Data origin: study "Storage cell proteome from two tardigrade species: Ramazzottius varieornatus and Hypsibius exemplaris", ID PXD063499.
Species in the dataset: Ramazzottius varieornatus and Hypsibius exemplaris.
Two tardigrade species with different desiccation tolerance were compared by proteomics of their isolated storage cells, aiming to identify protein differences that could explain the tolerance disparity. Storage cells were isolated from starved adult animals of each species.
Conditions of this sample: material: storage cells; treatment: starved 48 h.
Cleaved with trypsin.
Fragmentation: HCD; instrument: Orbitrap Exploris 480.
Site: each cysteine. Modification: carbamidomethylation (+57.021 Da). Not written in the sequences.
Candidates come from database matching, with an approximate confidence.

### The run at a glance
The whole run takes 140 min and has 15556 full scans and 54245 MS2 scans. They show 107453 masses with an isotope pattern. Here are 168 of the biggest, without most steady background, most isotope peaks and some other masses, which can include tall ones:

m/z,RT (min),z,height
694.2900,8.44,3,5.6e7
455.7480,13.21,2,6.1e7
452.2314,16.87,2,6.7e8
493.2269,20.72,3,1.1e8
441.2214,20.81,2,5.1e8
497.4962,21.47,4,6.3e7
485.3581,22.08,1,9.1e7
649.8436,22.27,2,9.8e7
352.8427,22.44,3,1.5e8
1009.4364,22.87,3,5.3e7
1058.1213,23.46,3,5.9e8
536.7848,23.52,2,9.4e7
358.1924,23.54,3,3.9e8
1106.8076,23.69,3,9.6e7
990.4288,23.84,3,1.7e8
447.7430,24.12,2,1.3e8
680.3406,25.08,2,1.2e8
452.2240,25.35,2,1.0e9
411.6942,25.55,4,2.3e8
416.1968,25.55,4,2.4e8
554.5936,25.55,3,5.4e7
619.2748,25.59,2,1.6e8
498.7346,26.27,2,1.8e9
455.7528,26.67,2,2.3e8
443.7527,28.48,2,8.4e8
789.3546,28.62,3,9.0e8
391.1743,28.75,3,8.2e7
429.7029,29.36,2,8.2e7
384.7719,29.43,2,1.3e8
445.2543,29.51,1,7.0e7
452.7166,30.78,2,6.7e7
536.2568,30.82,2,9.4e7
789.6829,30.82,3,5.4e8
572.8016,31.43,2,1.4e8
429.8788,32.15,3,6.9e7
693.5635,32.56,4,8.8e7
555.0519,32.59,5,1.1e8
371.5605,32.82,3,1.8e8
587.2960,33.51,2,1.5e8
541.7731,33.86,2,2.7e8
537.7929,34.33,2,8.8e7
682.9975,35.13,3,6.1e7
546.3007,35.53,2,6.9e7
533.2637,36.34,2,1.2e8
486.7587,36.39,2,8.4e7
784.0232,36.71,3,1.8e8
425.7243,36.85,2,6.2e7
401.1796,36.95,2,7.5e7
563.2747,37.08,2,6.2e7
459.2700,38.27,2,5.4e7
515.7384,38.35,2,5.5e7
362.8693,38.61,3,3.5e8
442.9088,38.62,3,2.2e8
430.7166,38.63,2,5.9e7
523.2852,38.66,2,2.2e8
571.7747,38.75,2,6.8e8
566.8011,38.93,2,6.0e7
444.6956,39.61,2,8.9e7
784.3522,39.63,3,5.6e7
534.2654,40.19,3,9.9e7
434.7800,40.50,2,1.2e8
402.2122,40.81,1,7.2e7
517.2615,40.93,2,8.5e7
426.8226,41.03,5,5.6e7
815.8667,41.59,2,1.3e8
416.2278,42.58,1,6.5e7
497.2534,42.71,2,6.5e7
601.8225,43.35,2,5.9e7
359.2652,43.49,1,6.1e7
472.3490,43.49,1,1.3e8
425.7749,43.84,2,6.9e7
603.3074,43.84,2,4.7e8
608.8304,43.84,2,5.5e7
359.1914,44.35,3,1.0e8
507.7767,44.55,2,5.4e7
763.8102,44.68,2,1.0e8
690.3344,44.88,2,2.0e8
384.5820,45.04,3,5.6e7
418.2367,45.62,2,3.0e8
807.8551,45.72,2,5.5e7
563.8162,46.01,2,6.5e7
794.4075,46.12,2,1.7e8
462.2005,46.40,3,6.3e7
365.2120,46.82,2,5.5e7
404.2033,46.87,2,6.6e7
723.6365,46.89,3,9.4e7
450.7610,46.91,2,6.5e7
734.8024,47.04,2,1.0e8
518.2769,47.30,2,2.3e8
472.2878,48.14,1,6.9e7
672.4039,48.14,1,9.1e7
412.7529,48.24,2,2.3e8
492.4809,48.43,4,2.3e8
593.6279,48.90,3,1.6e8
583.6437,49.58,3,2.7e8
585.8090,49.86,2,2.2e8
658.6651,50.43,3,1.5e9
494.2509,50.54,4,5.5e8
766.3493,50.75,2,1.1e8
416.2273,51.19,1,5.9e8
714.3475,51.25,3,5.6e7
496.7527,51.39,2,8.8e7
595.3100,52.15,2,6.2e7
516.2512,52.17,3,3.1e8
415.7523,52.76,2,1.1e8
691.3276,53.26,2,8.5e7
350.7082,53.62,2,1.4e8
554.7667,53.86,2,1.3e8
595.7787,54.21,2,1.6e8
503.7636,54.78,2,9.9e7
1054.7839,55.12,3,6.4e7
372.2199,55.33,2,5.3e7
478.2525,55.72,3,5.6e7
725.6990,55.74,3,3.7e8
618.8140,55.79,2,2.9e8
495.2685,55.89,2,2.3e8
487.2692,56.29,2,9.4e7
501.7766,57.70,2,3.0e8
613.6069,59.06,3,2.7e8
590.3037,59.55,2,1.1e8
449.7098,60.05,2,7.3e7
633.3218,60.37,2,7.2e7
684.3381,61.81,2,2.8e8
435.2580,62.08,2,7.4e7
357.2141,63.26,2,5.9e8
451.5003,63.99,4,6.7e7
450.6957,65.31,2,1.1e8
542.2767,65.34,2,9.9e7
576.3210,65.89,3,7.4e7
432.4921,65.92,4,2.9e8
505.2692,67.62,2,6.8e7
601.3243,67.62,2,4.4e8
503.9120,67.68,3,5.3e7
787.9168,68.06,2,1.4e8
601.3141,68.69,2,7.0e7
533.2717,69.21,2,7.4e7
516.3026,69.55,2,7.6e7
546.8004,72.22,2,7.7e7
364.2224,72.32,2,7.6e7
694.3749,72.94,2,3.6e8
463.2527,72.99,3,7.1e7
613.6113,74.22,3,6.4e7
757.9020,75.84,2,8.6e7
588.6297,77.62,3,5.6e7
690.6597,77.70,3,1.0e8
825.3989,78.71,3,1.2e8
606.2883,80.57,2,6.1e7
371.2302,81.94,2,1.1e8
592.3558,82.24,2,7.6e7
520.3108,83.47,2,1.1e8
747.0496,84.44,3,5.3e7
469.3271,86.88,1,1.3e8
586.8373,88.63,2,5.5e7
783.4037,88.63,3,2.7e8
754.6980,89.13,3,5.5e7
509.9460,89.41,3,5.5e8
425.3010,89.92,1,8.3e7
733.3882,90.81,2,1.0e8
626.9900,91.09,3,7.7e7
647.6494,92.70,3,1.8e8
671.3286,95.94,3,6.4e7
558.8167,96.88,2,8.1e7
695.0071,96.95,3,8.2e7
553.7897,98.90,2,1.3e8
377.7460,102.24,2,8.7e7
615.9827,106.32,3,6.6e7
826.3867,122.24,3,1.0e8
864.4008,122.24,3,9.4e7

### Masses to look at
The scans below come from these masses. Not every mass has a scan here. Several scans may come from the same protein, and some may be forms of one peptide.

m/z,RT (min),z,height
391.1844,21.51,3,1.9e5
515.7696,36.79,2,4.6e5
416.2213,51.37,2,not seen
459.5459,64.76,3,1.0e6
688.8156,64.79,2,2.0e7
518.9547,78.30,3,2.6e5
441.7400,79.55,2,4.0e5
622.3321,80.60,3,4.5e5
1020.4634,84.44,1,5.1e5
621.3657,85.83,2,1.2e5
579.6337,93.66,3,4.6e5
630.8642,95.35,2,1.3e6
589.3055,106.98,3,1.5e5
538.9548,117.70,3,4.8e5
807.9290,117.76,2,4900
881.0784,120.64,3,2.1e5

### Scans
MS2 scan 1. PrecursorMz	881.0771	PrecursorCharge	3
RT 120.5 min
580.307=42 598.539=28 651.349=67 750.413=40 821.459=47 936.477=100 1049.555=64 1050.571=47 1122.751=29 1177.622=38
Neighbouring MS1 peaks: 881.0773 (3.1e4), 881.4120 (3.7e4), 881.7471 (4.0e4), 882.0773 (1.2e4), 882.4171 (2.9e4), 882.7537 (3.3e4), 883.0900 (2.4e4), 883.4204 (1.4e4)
Leading candidate: QYGLSGQDDWENAQIDAVAEYIR (prob. 90%)
Protein: glutathione transferase (RvY_17338-1, A0A1D1W1T5)
Assigned peaks:
y(4)+ 580.307
y(5)+ 651.349
y(6)+ 750.413
y(7)+ 821.459
y(8)+ 936.477
y(9)+ 1049.555
y(10)+ 1177.622

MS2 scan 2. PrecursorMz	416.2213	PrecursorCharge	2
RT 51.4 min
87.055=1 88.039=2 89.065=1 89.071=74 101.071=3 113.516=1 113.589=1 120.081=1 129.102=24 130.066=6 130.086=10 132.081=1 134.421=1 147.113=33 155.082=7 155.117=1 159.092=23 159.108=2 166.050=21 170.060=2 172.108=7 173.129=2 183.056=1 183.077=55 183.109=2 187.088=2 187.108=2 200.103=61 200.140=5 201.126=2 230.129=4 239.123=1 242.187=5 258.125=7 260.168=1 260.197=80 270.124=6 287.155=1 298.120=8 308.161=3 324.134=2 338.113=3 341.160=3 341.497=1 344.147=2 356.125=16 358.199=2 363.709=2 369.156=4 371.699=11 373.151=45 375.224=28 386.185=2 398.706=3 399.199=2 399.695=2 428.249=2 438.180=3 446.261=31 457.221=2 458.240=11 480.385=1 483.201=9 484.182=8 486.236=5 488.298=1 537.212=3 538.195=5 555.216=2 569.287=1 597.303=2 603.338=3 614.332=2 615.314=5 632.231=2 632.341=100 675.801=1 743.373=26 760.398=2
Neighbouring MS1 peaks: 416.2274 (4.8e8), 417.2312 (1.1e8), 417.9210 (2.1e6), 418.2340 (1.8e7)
Leading candidate: AQWADLK (prob. 99%)
Protein: glutathione transferase (RvY_17338-1, A0A1D1W1T5)
Assigned peaks:
y(1)+ 147.113
y(2)+ 260.197
y(3)+ 375.224
y(4)+ 446.261
y(5)+ 632.341
y(6)+ 760.398
b(2)+ 200.103
b(3)+ 386.185
b(4)+ 457.221
y(1)-H2O+ 129.102
y(1)-NH3+ 130.086
y(2)-H2O+ 242.187
y(3)-NH3+ 358.199
y(4)-H2O+ 428.249
y(5)-H2O+ 614.332
y(5)-NH3+ 615.314
y(5)-NH3++ 308.161
y(6)-NH3+ 743.373
y(6)-H2O++ 371.699
b(2)-NH3+ 183.077
b(3)-NH3+ 369.156
b(5)-NH3+ 555.216
a(2)+ 172.108
internal WA-CO 230.129
internal WA 258.125
internal WAD 373.151
internal WADL 486.236
Imm-D 88.039
Imm-Q 101.071
Imm-W 159.092

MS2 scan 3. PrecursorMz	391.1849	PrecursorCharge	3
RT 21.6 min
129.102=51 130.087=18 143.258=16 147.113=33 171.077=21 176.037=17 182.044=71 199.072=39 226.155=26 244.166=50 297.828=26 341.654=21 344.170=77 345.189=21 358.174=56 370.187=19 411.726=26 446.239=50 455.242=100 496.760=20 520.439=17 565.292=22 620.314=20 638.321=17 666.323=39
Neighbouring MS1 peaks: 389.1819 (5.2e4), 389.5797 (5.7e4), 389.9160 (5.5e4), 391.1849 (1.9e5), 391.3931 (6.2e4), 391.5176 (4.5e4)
Leading candidate: no peptide assigned

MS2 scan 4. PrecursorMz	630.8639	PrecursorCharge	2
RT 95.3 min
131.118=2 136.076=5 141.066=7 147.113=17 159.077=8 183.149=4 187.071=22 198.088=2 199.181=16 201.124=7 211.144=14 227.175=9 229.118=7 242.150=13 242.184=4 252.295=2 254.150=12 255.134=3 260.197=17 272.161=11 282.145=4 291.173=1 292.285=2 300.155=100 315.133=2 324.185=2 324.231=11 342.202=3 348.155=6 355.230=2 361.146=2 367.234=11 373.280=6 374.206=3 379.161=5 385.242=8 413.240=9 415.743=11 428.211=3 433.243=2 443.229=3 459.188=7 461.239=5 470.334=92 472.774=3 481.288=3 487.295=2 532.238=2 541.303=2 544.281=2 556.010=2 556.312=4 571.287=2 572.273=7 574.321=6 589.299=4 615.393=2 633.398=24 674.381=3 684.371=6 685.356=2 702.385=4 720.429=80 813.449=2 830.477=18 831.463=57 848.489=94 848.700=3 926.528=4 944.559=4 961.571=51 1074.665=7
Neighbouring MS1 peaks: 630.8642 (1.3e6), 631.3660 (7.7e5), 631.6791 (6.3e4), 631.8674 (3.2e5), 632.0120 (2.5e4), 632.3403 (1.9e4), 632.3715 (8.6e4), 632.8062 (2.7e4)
Leading candidate: ADLLQSYPLLK (prob. 99%)
Protein: glutathione transferase (RvY_17338-1, A0A1D1W1T5)
Assigned peaks:
y(1)+ 147.113
y(2)+ 260.197
y(3)+ 373.280
y(4)+ 470.334
y(5)+ 633.398
y(6)+ 720.429
y(7)+ 848.489
y(8)+ 961.571
y(8)++ 481.288
y(9)+ 1074.665
b(2)+ 187.071
b(3)+ 300.155
b(4)+ 413.240
b(5)+ 541.303
y(7)-H2O+ 830.477
y(7)-NH3+ 831.463
y(7)-H2O++ 415.743
y(8)-NH3++ 472.774
b(3)-H2O+ 282.145
a(2)+ 159.077
a(3)+ 272.161
a(4)+ 385.242
internal PL-CO 183.149
internal LL-CO 199.181
internal DL-CO 201.124
internal PL 211.144
internal LL 227.175
internal DL 229.118
internal LQ 242.150
internal PLL 324.231
internal DLL 342.202
internal SYP 348.155
internal YPL 374.206
internal QSY 379.161
internal SYPL 461.239
internal YPLL 487.295
Imm-Y 136.076

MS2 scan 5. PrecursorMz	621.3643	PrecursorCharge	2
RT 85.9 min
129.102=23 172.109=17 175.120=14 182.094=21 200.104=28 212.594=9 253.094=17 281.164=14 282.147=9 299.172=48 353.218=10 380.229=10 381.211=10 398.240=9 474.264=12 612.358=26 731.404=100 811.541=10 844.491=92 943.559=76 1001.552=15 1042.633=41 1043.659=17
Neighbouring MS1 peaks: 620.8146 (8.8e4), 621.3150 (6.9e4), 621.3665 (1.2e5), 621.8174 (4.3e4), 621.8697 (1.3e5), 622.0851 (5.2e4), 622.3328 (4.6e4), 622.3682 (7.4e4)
Leading candidate: QAVVLGSLDALR (prob. 99%)
Protein: Cytochrome P450 (RvY_00281-1, A0A1D1UGD6)
Assigned peaks:
y(1)+ 175.120
y(4)+ 474.264
y(7)+ 731.404
y(8)+ 844.491
y(9)+ 943.559
y(10)+ 1042.633
b(2)+ 200.104
b(3)+ 299.172
b(4)+ 398.240
b(2)-H2O+ 182.094
b(3)-H2O+ 281.164
b(3)-NH3+ 282.147
b(4)-H2O+ 380.229
b(4)-NH3+ 381.211
a(2)+ 172.109
prec-H2O++ 612.358

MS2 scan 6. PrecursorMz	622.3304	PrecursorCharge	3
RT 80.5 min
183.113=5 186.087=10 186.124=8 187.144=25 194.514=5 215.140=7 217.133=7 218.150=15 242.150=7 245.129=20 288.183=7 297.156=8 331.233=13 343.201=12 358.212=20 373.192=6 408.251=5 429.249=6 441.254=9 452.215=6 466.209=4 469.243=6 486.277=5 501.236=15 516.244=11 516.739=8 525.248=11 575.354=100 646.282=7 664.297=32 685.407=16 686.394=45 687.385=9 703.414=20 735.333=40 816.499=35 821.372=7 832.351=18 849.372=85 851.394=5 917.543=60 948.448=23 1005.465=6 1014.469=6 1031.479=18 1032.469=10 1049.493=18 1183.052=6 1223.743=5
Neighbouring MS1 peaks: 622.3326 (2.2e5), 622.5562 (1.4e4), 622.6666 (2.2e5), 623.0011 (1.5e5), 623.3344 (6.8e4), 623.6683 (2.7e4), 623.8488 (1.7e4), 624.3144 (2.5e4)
Leading candidate: KAGDEYANVTIQPFLAK (prob. 99%)
Protein: glutathione transferase (RvY_17338-1, A0A1D1W1T5)
Assigned peaks:
y(2)+ 218.150
y(3)+ 331.233
y(5)+ 575.354
y(5)++ 288.183
y(6)+ 703.414
y(7)+ 816.499
y(8)+ 917.543
b(5)+ 501.236
b(6)+ 664.297
b(7)+ 735.333
b(8)+ 849.372
b(9)+ 948.448
b(10)+ 1049.493
b(10)++ 525.248
y(6)-NH3+ 686.394
b(2)-NH3+ 183.113
b(6)-H2O+ 646.282
b(8)-NH3+ 832.351
b(9)-NH3++ 466.209
b(10)-H2O+ 1031.479
b(10)-NH3+ 1032.469
b(10)-H2O++ 516.244
b(10)-NH3++ 516.739
internal AN 186.087
internal TI-CO 187.144
internal TI 215.140
internal PF-CO 217.133
internal IQ 242.150
internal PF 245.129
internal PFL 358.212
internal PFLA 429.249

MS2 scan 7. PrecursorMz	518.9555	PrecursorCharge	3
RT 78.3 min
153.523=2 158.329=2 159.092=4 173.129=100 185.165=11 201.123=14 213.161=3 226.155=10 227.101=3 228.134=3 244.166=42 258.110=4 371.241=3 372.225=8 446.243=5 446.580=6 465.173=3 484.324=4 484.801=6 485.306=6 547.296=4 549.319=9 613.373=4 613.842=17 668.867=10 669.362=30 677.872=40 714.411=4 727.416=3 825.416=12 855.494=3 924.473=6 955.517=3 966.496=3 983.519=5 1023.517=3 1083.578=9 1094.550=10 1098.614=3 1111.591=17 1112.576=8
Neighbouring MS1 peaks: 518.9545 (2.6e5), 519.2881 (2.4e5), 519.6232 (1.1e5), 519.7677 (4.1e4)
Leading candidate: TVQEELDRVIGAPK (prob. 99%)
Protein: Cytochrome P450 (RvY_00281-1, A0A1D1UGD6)
Assigned peaks:
y(2)+ 244.166
y(4)+ 372.225
y(5)+ 485.306
y(8)+ 855.494
y(9)++ 484.801
y(10)++ 549.319
y(11)++ 613.842
y(12)++ 677.872
y(13)++ 727.416
b(2)+ 201.123
y(2)-H2O+ 226.155
y(12)-H2O++ 668.867
y(12)-NH3++ 669.362
a(2)+ 173.129
internal VI-CO 185.165
internal VI 213.161
internal VQ 228.134
internal QE 258.110

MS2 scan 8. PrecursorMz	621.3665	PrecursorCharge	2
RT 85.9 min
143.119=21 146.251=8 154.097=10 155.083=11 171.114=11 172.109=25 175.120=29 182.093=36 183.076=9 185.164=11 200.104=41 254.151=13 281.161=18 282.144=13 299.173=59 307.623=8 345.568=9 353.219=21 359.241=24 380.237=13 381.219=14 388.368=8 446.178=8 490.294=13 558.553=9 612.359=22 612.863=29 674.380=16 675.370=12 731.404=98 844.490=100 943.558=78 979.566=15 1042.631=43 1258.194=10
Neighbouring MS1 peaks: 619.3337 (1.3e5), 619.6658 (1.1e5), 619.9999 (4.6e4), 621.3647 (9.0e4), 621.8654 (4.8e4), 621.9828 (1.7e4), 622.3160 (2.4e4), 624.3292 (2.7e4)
Same precursor as scan 5 and at about the same time. Shared peaks include scan 5's b(2)+, b(3)+, y(1)+, y(7)+, y(8)+, y(9)+ and y(10)+.
Leading candidate: QAVVLGSLDALR (prob. 99%)
Protein: Cytochrome P450 (RvY_00281-1, A0A1D1UGD6)
Assigned peaks:
y(1)+ 175.120
y(3)+ 359.241
y(6)+ 674.380
y(7)+ 731.404
y(8)+ 844.490
y(9)+ 943.558
y(10)+ 1042.631
b(2)+ 200.104
b(3)+ 299.173
b(2)-H2O+ 182.093
b(2)-NH3+ 183.076
b(3)-H2O+ 281.161
b(3)-NH3+ 282.144
b(4)-NH3+ 381.219
a(2)+ 172.109
prec-H2O++ 612.359
internal AV-CO 143.119
internal AV 171.114
prec-H2O++ iso1 612.863

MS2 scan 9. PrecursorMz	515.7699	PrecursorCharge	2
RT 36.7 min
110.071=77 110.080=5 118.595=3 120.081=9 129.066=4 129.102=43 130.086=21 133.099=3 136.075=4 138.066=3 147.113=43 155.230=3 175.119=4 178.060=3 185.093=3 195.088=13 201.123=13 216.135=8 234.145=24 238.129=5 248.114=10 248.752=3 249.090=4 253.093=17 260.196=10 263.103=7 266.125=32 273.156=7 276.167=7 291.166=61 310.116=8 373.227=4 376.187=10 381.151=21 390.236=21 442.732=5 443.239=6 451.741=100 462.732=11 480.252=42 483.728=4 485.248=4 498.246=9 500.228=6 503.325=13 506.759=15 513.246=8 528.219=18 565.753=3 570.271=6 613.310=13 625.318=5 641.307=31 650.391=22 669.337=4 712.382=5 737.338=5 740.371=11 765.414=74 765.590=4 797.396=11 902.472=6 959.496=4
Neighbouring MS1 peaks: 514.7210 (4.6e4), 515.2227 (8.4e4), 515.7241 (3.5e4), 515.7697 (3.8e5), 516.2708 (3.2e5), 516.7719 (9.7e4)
Leading candidate: AGHDFLVGSK (prob. 99%)
Protein: glutathione transferase (RvY_17338-1, A0A1D1W1T5)
Assigned peaks:
y(1)+ 147.113
y(2)+ 234.145
y(3)+ 291.166
y(4)+ 390.236
y(5)+ 503.325
y(6)+ 650.391
y(7)+ 765.414
y(8)+ 902.472
y(8)++ 451.741
y(9)+ 959.496
y(9)++ 480.252
b(2)+ 129.066
b(3)+ 266.125
b(4)+ 381.151
b(5)+ 528.219
b(6)+ 641.307
b(7)+ 740.371
b(8)+ 797.396
y(1)-H2O+ 129.102
y(1)-NH3+ 130.086
y(2)-H2O+ 216.135
y(3)-H2O+ 273.156
y(8)-H2O++ 442.732
b(3)-H2O+ 248.114
a(3)+ 238.129
a(5)+ 500.228
a(6)+ 613.310
a(7)+ 712.382
prec-H2O++ 506.759
internal GH 195.088
internal HD 253.093
internal DF 263.103
internal GHD 310.116
internal DFL 376.187
internal HDFL 513.246
Imm-H 110.071
Imm-F 120.081

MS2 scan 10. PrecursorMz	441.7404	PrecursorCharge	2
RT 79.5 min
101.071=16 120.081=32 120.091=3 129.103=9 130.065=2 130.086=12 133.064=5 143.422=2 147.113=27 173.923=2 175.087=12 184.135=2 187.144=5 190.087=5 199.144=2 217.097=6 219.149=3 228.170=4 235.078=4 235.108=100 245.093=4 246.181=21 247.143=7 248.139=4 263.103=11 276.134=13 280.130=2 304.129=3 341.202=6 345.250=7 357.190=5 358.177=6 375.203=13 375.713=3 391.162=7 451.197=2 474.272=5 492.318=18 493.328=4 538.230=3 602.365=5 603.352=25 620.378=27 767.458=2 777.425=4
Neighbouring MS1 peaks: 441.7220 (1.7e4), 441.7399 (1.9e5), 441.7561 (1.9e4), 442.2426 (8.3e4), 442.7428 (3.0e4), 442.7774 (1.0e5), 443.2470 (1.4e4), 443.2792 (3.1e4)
Leading candidate: DFQFVVK (prob. 99%)
Protein: Cytochrome P450 (RvY_00281-1, A0A1D1UGD6)
Assigned peaks:
y(1)+ 147.113
y(2)+ 246.181
y(3)+ 345.250
y(4)+ 492.318
y(5)+ 620.378
b(2)+ 263.103
b(3)+ 391.162
b(4)+ 538.230
y(1)-H2O+ 129.103
y(1)-NH3+ 130.086
y(2)-H2O+ 228.170
y(5)-NH3+ 603.352
y(6)-NH3++ 375.713
b(2)-H2O+ 245.093
a(2)+ 235.108
internal VV 199.144
internal FV-CO 219.149
internal FV 247.143
internal FQ-CO 248.139
internal FQ 276.134
internal QFV 375.203
internal QFVV 474.272
Imm-Q 101.071
Imm-F 120.081

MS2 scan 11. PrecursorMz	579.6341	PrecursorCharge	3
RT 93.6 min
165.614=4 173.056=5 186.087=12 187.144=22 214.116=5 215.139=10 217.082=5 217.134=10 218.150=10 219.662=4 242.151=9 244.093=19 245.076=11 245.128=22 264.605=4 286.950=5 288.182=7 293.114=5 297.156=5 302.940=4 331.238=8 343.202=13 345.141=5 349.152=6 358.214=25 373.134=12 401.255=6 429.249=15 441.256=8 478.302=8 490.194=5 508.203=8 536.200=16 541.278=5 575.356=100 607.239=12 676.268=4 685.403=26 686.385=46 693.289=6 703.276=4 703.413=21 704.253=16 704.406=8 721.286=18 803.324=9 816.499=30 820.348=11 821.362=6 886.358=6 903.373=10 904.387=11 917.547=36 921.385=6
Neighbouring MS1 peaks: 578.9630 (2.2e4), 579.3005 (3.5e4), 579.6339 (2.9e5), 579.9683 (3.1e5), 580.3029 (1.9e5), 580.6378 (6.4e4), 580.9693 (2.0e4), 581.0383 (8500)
Compared with scan 6, the neutral mass is about 128.09 Da lighter. Shared peaks include scan 6's y(2)+, y(3)+, y(5)+, y(5)++, y(6)+, y(7)+ and y(8)+. Shifted by that mass: scan 6's b(6)+ to 536.200 (b(5)+ here), b(7)+ to 607.239 (b(6)+ here), b(8)+ to 721.286 (b(7)+ here), b(9)+ to 820.348 (b(8)+ here), b(10)+ to 921.385 (b(9)+ here).
Leading candidate: AGDEYANVTIQPFLAK (prob. 99%)
Protein: glutathione transferase (RvY_17338-1, A0A1D1W1T5)
Assigned peaks:
y(2)+ 218.150
y(3)+ 331.238
y(4)+ 478.302
y(5)+ 575.356
y(5)++ 288.182
y(6)+ 703.413
y(7)+ 816.499
y(8)+ 917.547
b(3)+ 244.093
b(4)+ 373.134
b(5)+ 536.200
b(6)+ 607.239
b(7)+ 721.286
b(8)+ 820.348
b(9)+ 921.385
y(6)-NH3+ 686.385
b(7)-H2O+ 703.276
b(7)-NH3+ 704.253
b(8)-NH3+ 803.324
a(4)+ 345.141
a(5)+ 508.203
a(7)+ 693.289
internal GD 173.056
internal AN 186.087
internal TI-CO 187.144
internal TI 215.139
internal DE-CO 217.082
internal PF-CO 217.134
internal IQ 242.151
internal DE 245.076
internal PF 245.128
internal EY 293.114
internal YAN 349.152
internal PFL 358.214
internal PFLA 429.249

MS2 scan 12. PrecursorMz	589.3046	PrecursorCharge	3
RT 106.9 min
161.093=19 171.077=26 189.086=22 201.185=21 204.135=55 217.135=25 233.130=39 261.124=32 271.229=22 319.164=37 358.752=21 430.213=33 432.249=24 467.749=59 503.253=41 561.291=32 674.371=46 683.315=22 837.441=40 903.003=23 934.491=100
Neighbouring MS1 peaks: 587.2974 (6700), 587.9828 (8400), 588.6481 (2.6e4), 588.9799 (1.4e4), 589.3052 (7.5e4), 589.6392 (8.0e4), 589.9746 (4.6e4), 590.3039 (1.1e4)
Leading candidate: STTPFGQLPYIEIDGK (prob. 99%)
Protein: glutathione transferase (RvY_17338-1, A0A1D1W1T5)
Assigned peaks:
y(2)+ 204.135
y(3)+ 319.164
y(4)+ 432.249
y(5)+ 561.291
y(6)+ 674.371
y(7)+ 837.441
y(8)+ 934.491
y(8)++ 467.749
b(2)+ 189.086
b(2)-H2O+ 171.077
a(2)+ 161.093
internal PY-CO 233.130
internal PY 261.124
internal PFGQ 430.213
internal PYIE 503.253

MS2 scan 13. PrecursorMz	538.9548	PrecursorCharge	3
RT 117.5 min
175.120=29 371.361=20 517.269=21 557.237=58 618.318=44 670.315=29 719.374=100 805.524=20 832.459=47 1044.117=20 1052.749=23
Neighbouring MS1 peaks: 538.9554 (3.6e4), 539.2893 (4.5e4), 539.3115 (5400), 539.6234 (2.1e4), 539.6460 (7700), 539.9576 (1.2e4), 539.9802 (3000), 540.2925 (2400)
Leading candidate: PSWADILLTTQVDR (prob. 99%)
Protein: glutathione transferase (RvY_17338-1, A0A1D1W1T5)
Assigned peaks:
y(1)+ 175.120
y(4)+ 517.269
y(5)+ 618.318
y(6)+ 719.374
y(7)+ 832.459
b(5)+ 557.237
b(6)+ 670.315

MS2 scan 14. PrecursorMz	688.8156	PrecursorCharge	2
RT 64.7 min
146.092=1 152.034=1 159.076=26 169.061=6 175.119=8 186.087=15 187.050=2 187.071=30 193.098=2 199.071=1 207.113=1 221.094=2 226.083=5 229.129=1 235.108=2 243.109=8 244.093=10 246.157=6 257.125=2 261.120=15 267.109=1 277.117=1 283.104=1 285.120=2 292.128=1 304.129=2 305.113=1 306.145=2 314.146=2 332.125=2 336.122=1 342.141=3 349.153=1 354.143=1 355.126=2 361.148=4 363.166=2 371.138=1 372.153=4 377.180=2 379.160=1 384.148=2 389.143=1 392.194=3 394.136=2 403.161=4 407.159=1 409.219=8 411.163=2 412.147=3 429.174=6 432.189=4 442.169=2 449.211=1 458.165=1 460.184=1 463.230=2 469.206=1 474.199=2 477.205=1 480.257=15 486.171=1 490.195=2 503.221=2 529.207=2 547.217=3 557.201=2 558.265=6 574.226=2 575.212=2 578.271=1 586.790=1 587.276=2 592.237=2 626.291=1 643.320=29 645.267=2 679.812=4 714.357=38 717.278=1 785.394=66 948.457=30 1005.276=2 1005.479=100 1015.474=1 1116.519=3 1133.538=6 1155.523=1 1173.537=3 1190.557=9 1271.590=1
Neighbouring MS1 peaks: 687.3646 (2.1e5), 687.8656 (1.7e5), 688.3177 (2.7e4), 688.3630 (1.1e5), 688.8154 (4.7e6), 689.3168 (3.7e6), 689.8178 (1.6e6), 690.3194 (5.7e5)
Leading candidate: DAGQGYAAYAYAR (prob. 99%)
Protein: glutathione transferase (RvY_17338-1, A0A1D1W1T5)
Assigned peaks:
y(1)+ 175.119
y(2)+ 246.157
y(3)+ 409.219
y(4)+ 480.257
y(5)+ 643.320
y(6)+ 714.357
y(7)+ 785.394
y(8)+ 948.457
y(9)+ 1005.479
y(10)+ 1133.538
y(11)+ 1190.557
b(2)+ 187.071
b(3)+ 244.093
b(4)+ 372.153
b(5)+ 429.174
b(6)+ 592.237
y(2)-NH3+ 229.129
y(3)-NH3+ 392.194
y(4)-NH3+ 463.230
y(5)-NH3+ 626.291
y(10)-NH3+ 1116.519
y(11)-NH3+ 1173.537
y(11)-NH3++ 587.276
b(2)-H2O+ 169.061
b(3)-H2O+ 226.083
b(4)-H2O+ 354.143
b(4)-NH3+ 355.126
b(5)-H2O+ 411.163
b(5)-NH3+ 412.147
b(6)-H2O+ 574.226
b(6)-NH3+ 575.212
b(7)-H2O+ 645.267
b(8)-NH3+ 717.278
a(2)+ 159.076
prec-H2O++ 679.812
internal GQ 186.087
internal GY-CO 193.098
internal YA-CO 207.113
internal GY 221.094
internal YA 235.108
internal GQG 243.109
internal AGQ 257.125
internal GYA 292.128
internal YAA 306.145
internal AGQG 314.146
internal QGY 349.153
internal GYAA 363.166
internal AAYA 377.180
internal YAAY 469.206

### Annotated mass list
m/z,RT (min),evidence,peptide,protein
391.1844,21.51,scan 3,unlabelled,-
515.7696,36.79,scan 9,AGHDFLVGSK,glutathione transferase (A0A1D1W1T5)
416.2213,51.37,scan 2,AQWADLK,glutathione transferase (A0A1D1W1T5)
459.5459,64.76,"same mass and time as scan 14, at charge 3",DAGQGYAAYAYAR,glutathione transferase (A0A1D1W1T5)
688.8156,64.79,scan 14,DAGQGYAAYAYAR,glutathione transferase (A0A1D1W1T5)
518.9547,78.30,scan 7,TVQEELDRVIGAPK,Cytochrome P450 (A0A1D1UGD6)
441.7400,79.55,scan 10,DFQFVVK,Cytochrome P450 (A0A1D1UGD6)
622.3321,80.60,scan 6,KAGDEYANVTIQPFLAK,glutathione transferase (A0A1D1W1T5)
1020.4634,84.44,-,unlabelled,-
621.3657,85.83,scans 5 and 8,QAVVLGSLDALR,Cytochrome P450 (A0A1D1UGD6)
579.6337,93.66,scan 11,AGDEYANVTIQPFLAK,glutathione transferase (A0A1D1W1T5)
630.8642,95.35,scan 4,ADLLQSYPLLK,glutathione transferase (A0A1D1W1T5)
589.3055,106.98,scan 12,STTPFGQLPYIEIDGK,glutathione transferase (A0A1D1W1T5)
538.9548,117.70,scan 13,PSWADILLTTQVDR,glutathione transferase (A0A1D1W1T5)
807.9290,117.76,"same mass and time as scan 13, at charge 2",PSWADILLTTQVDR,glutathione transferase (A0A1D1W1T5)
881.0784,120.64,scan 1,QYGLSGQDDWENAQIDAVAEYIR,glutathione transferase (A0A1D1W1T5)

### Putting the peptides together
- Scans 1, 2, 4, 6, 9, 11, 12, 13 and 14: 9 peptides of glutathione transferase (RvY_17338-1, A0A1D1W1T5). These scans cover residues 70-92, 107-142, 152-168, 178-201 and 207-217 of its 238 residues.
- Scans 5, 7, 8 and 10: 3 peptides of Cytochrome P450 (RvY_00281-1, A0A1D1UGD6). These scans cover residues 106-117, 350-363 and 512-518 of its 529 residues.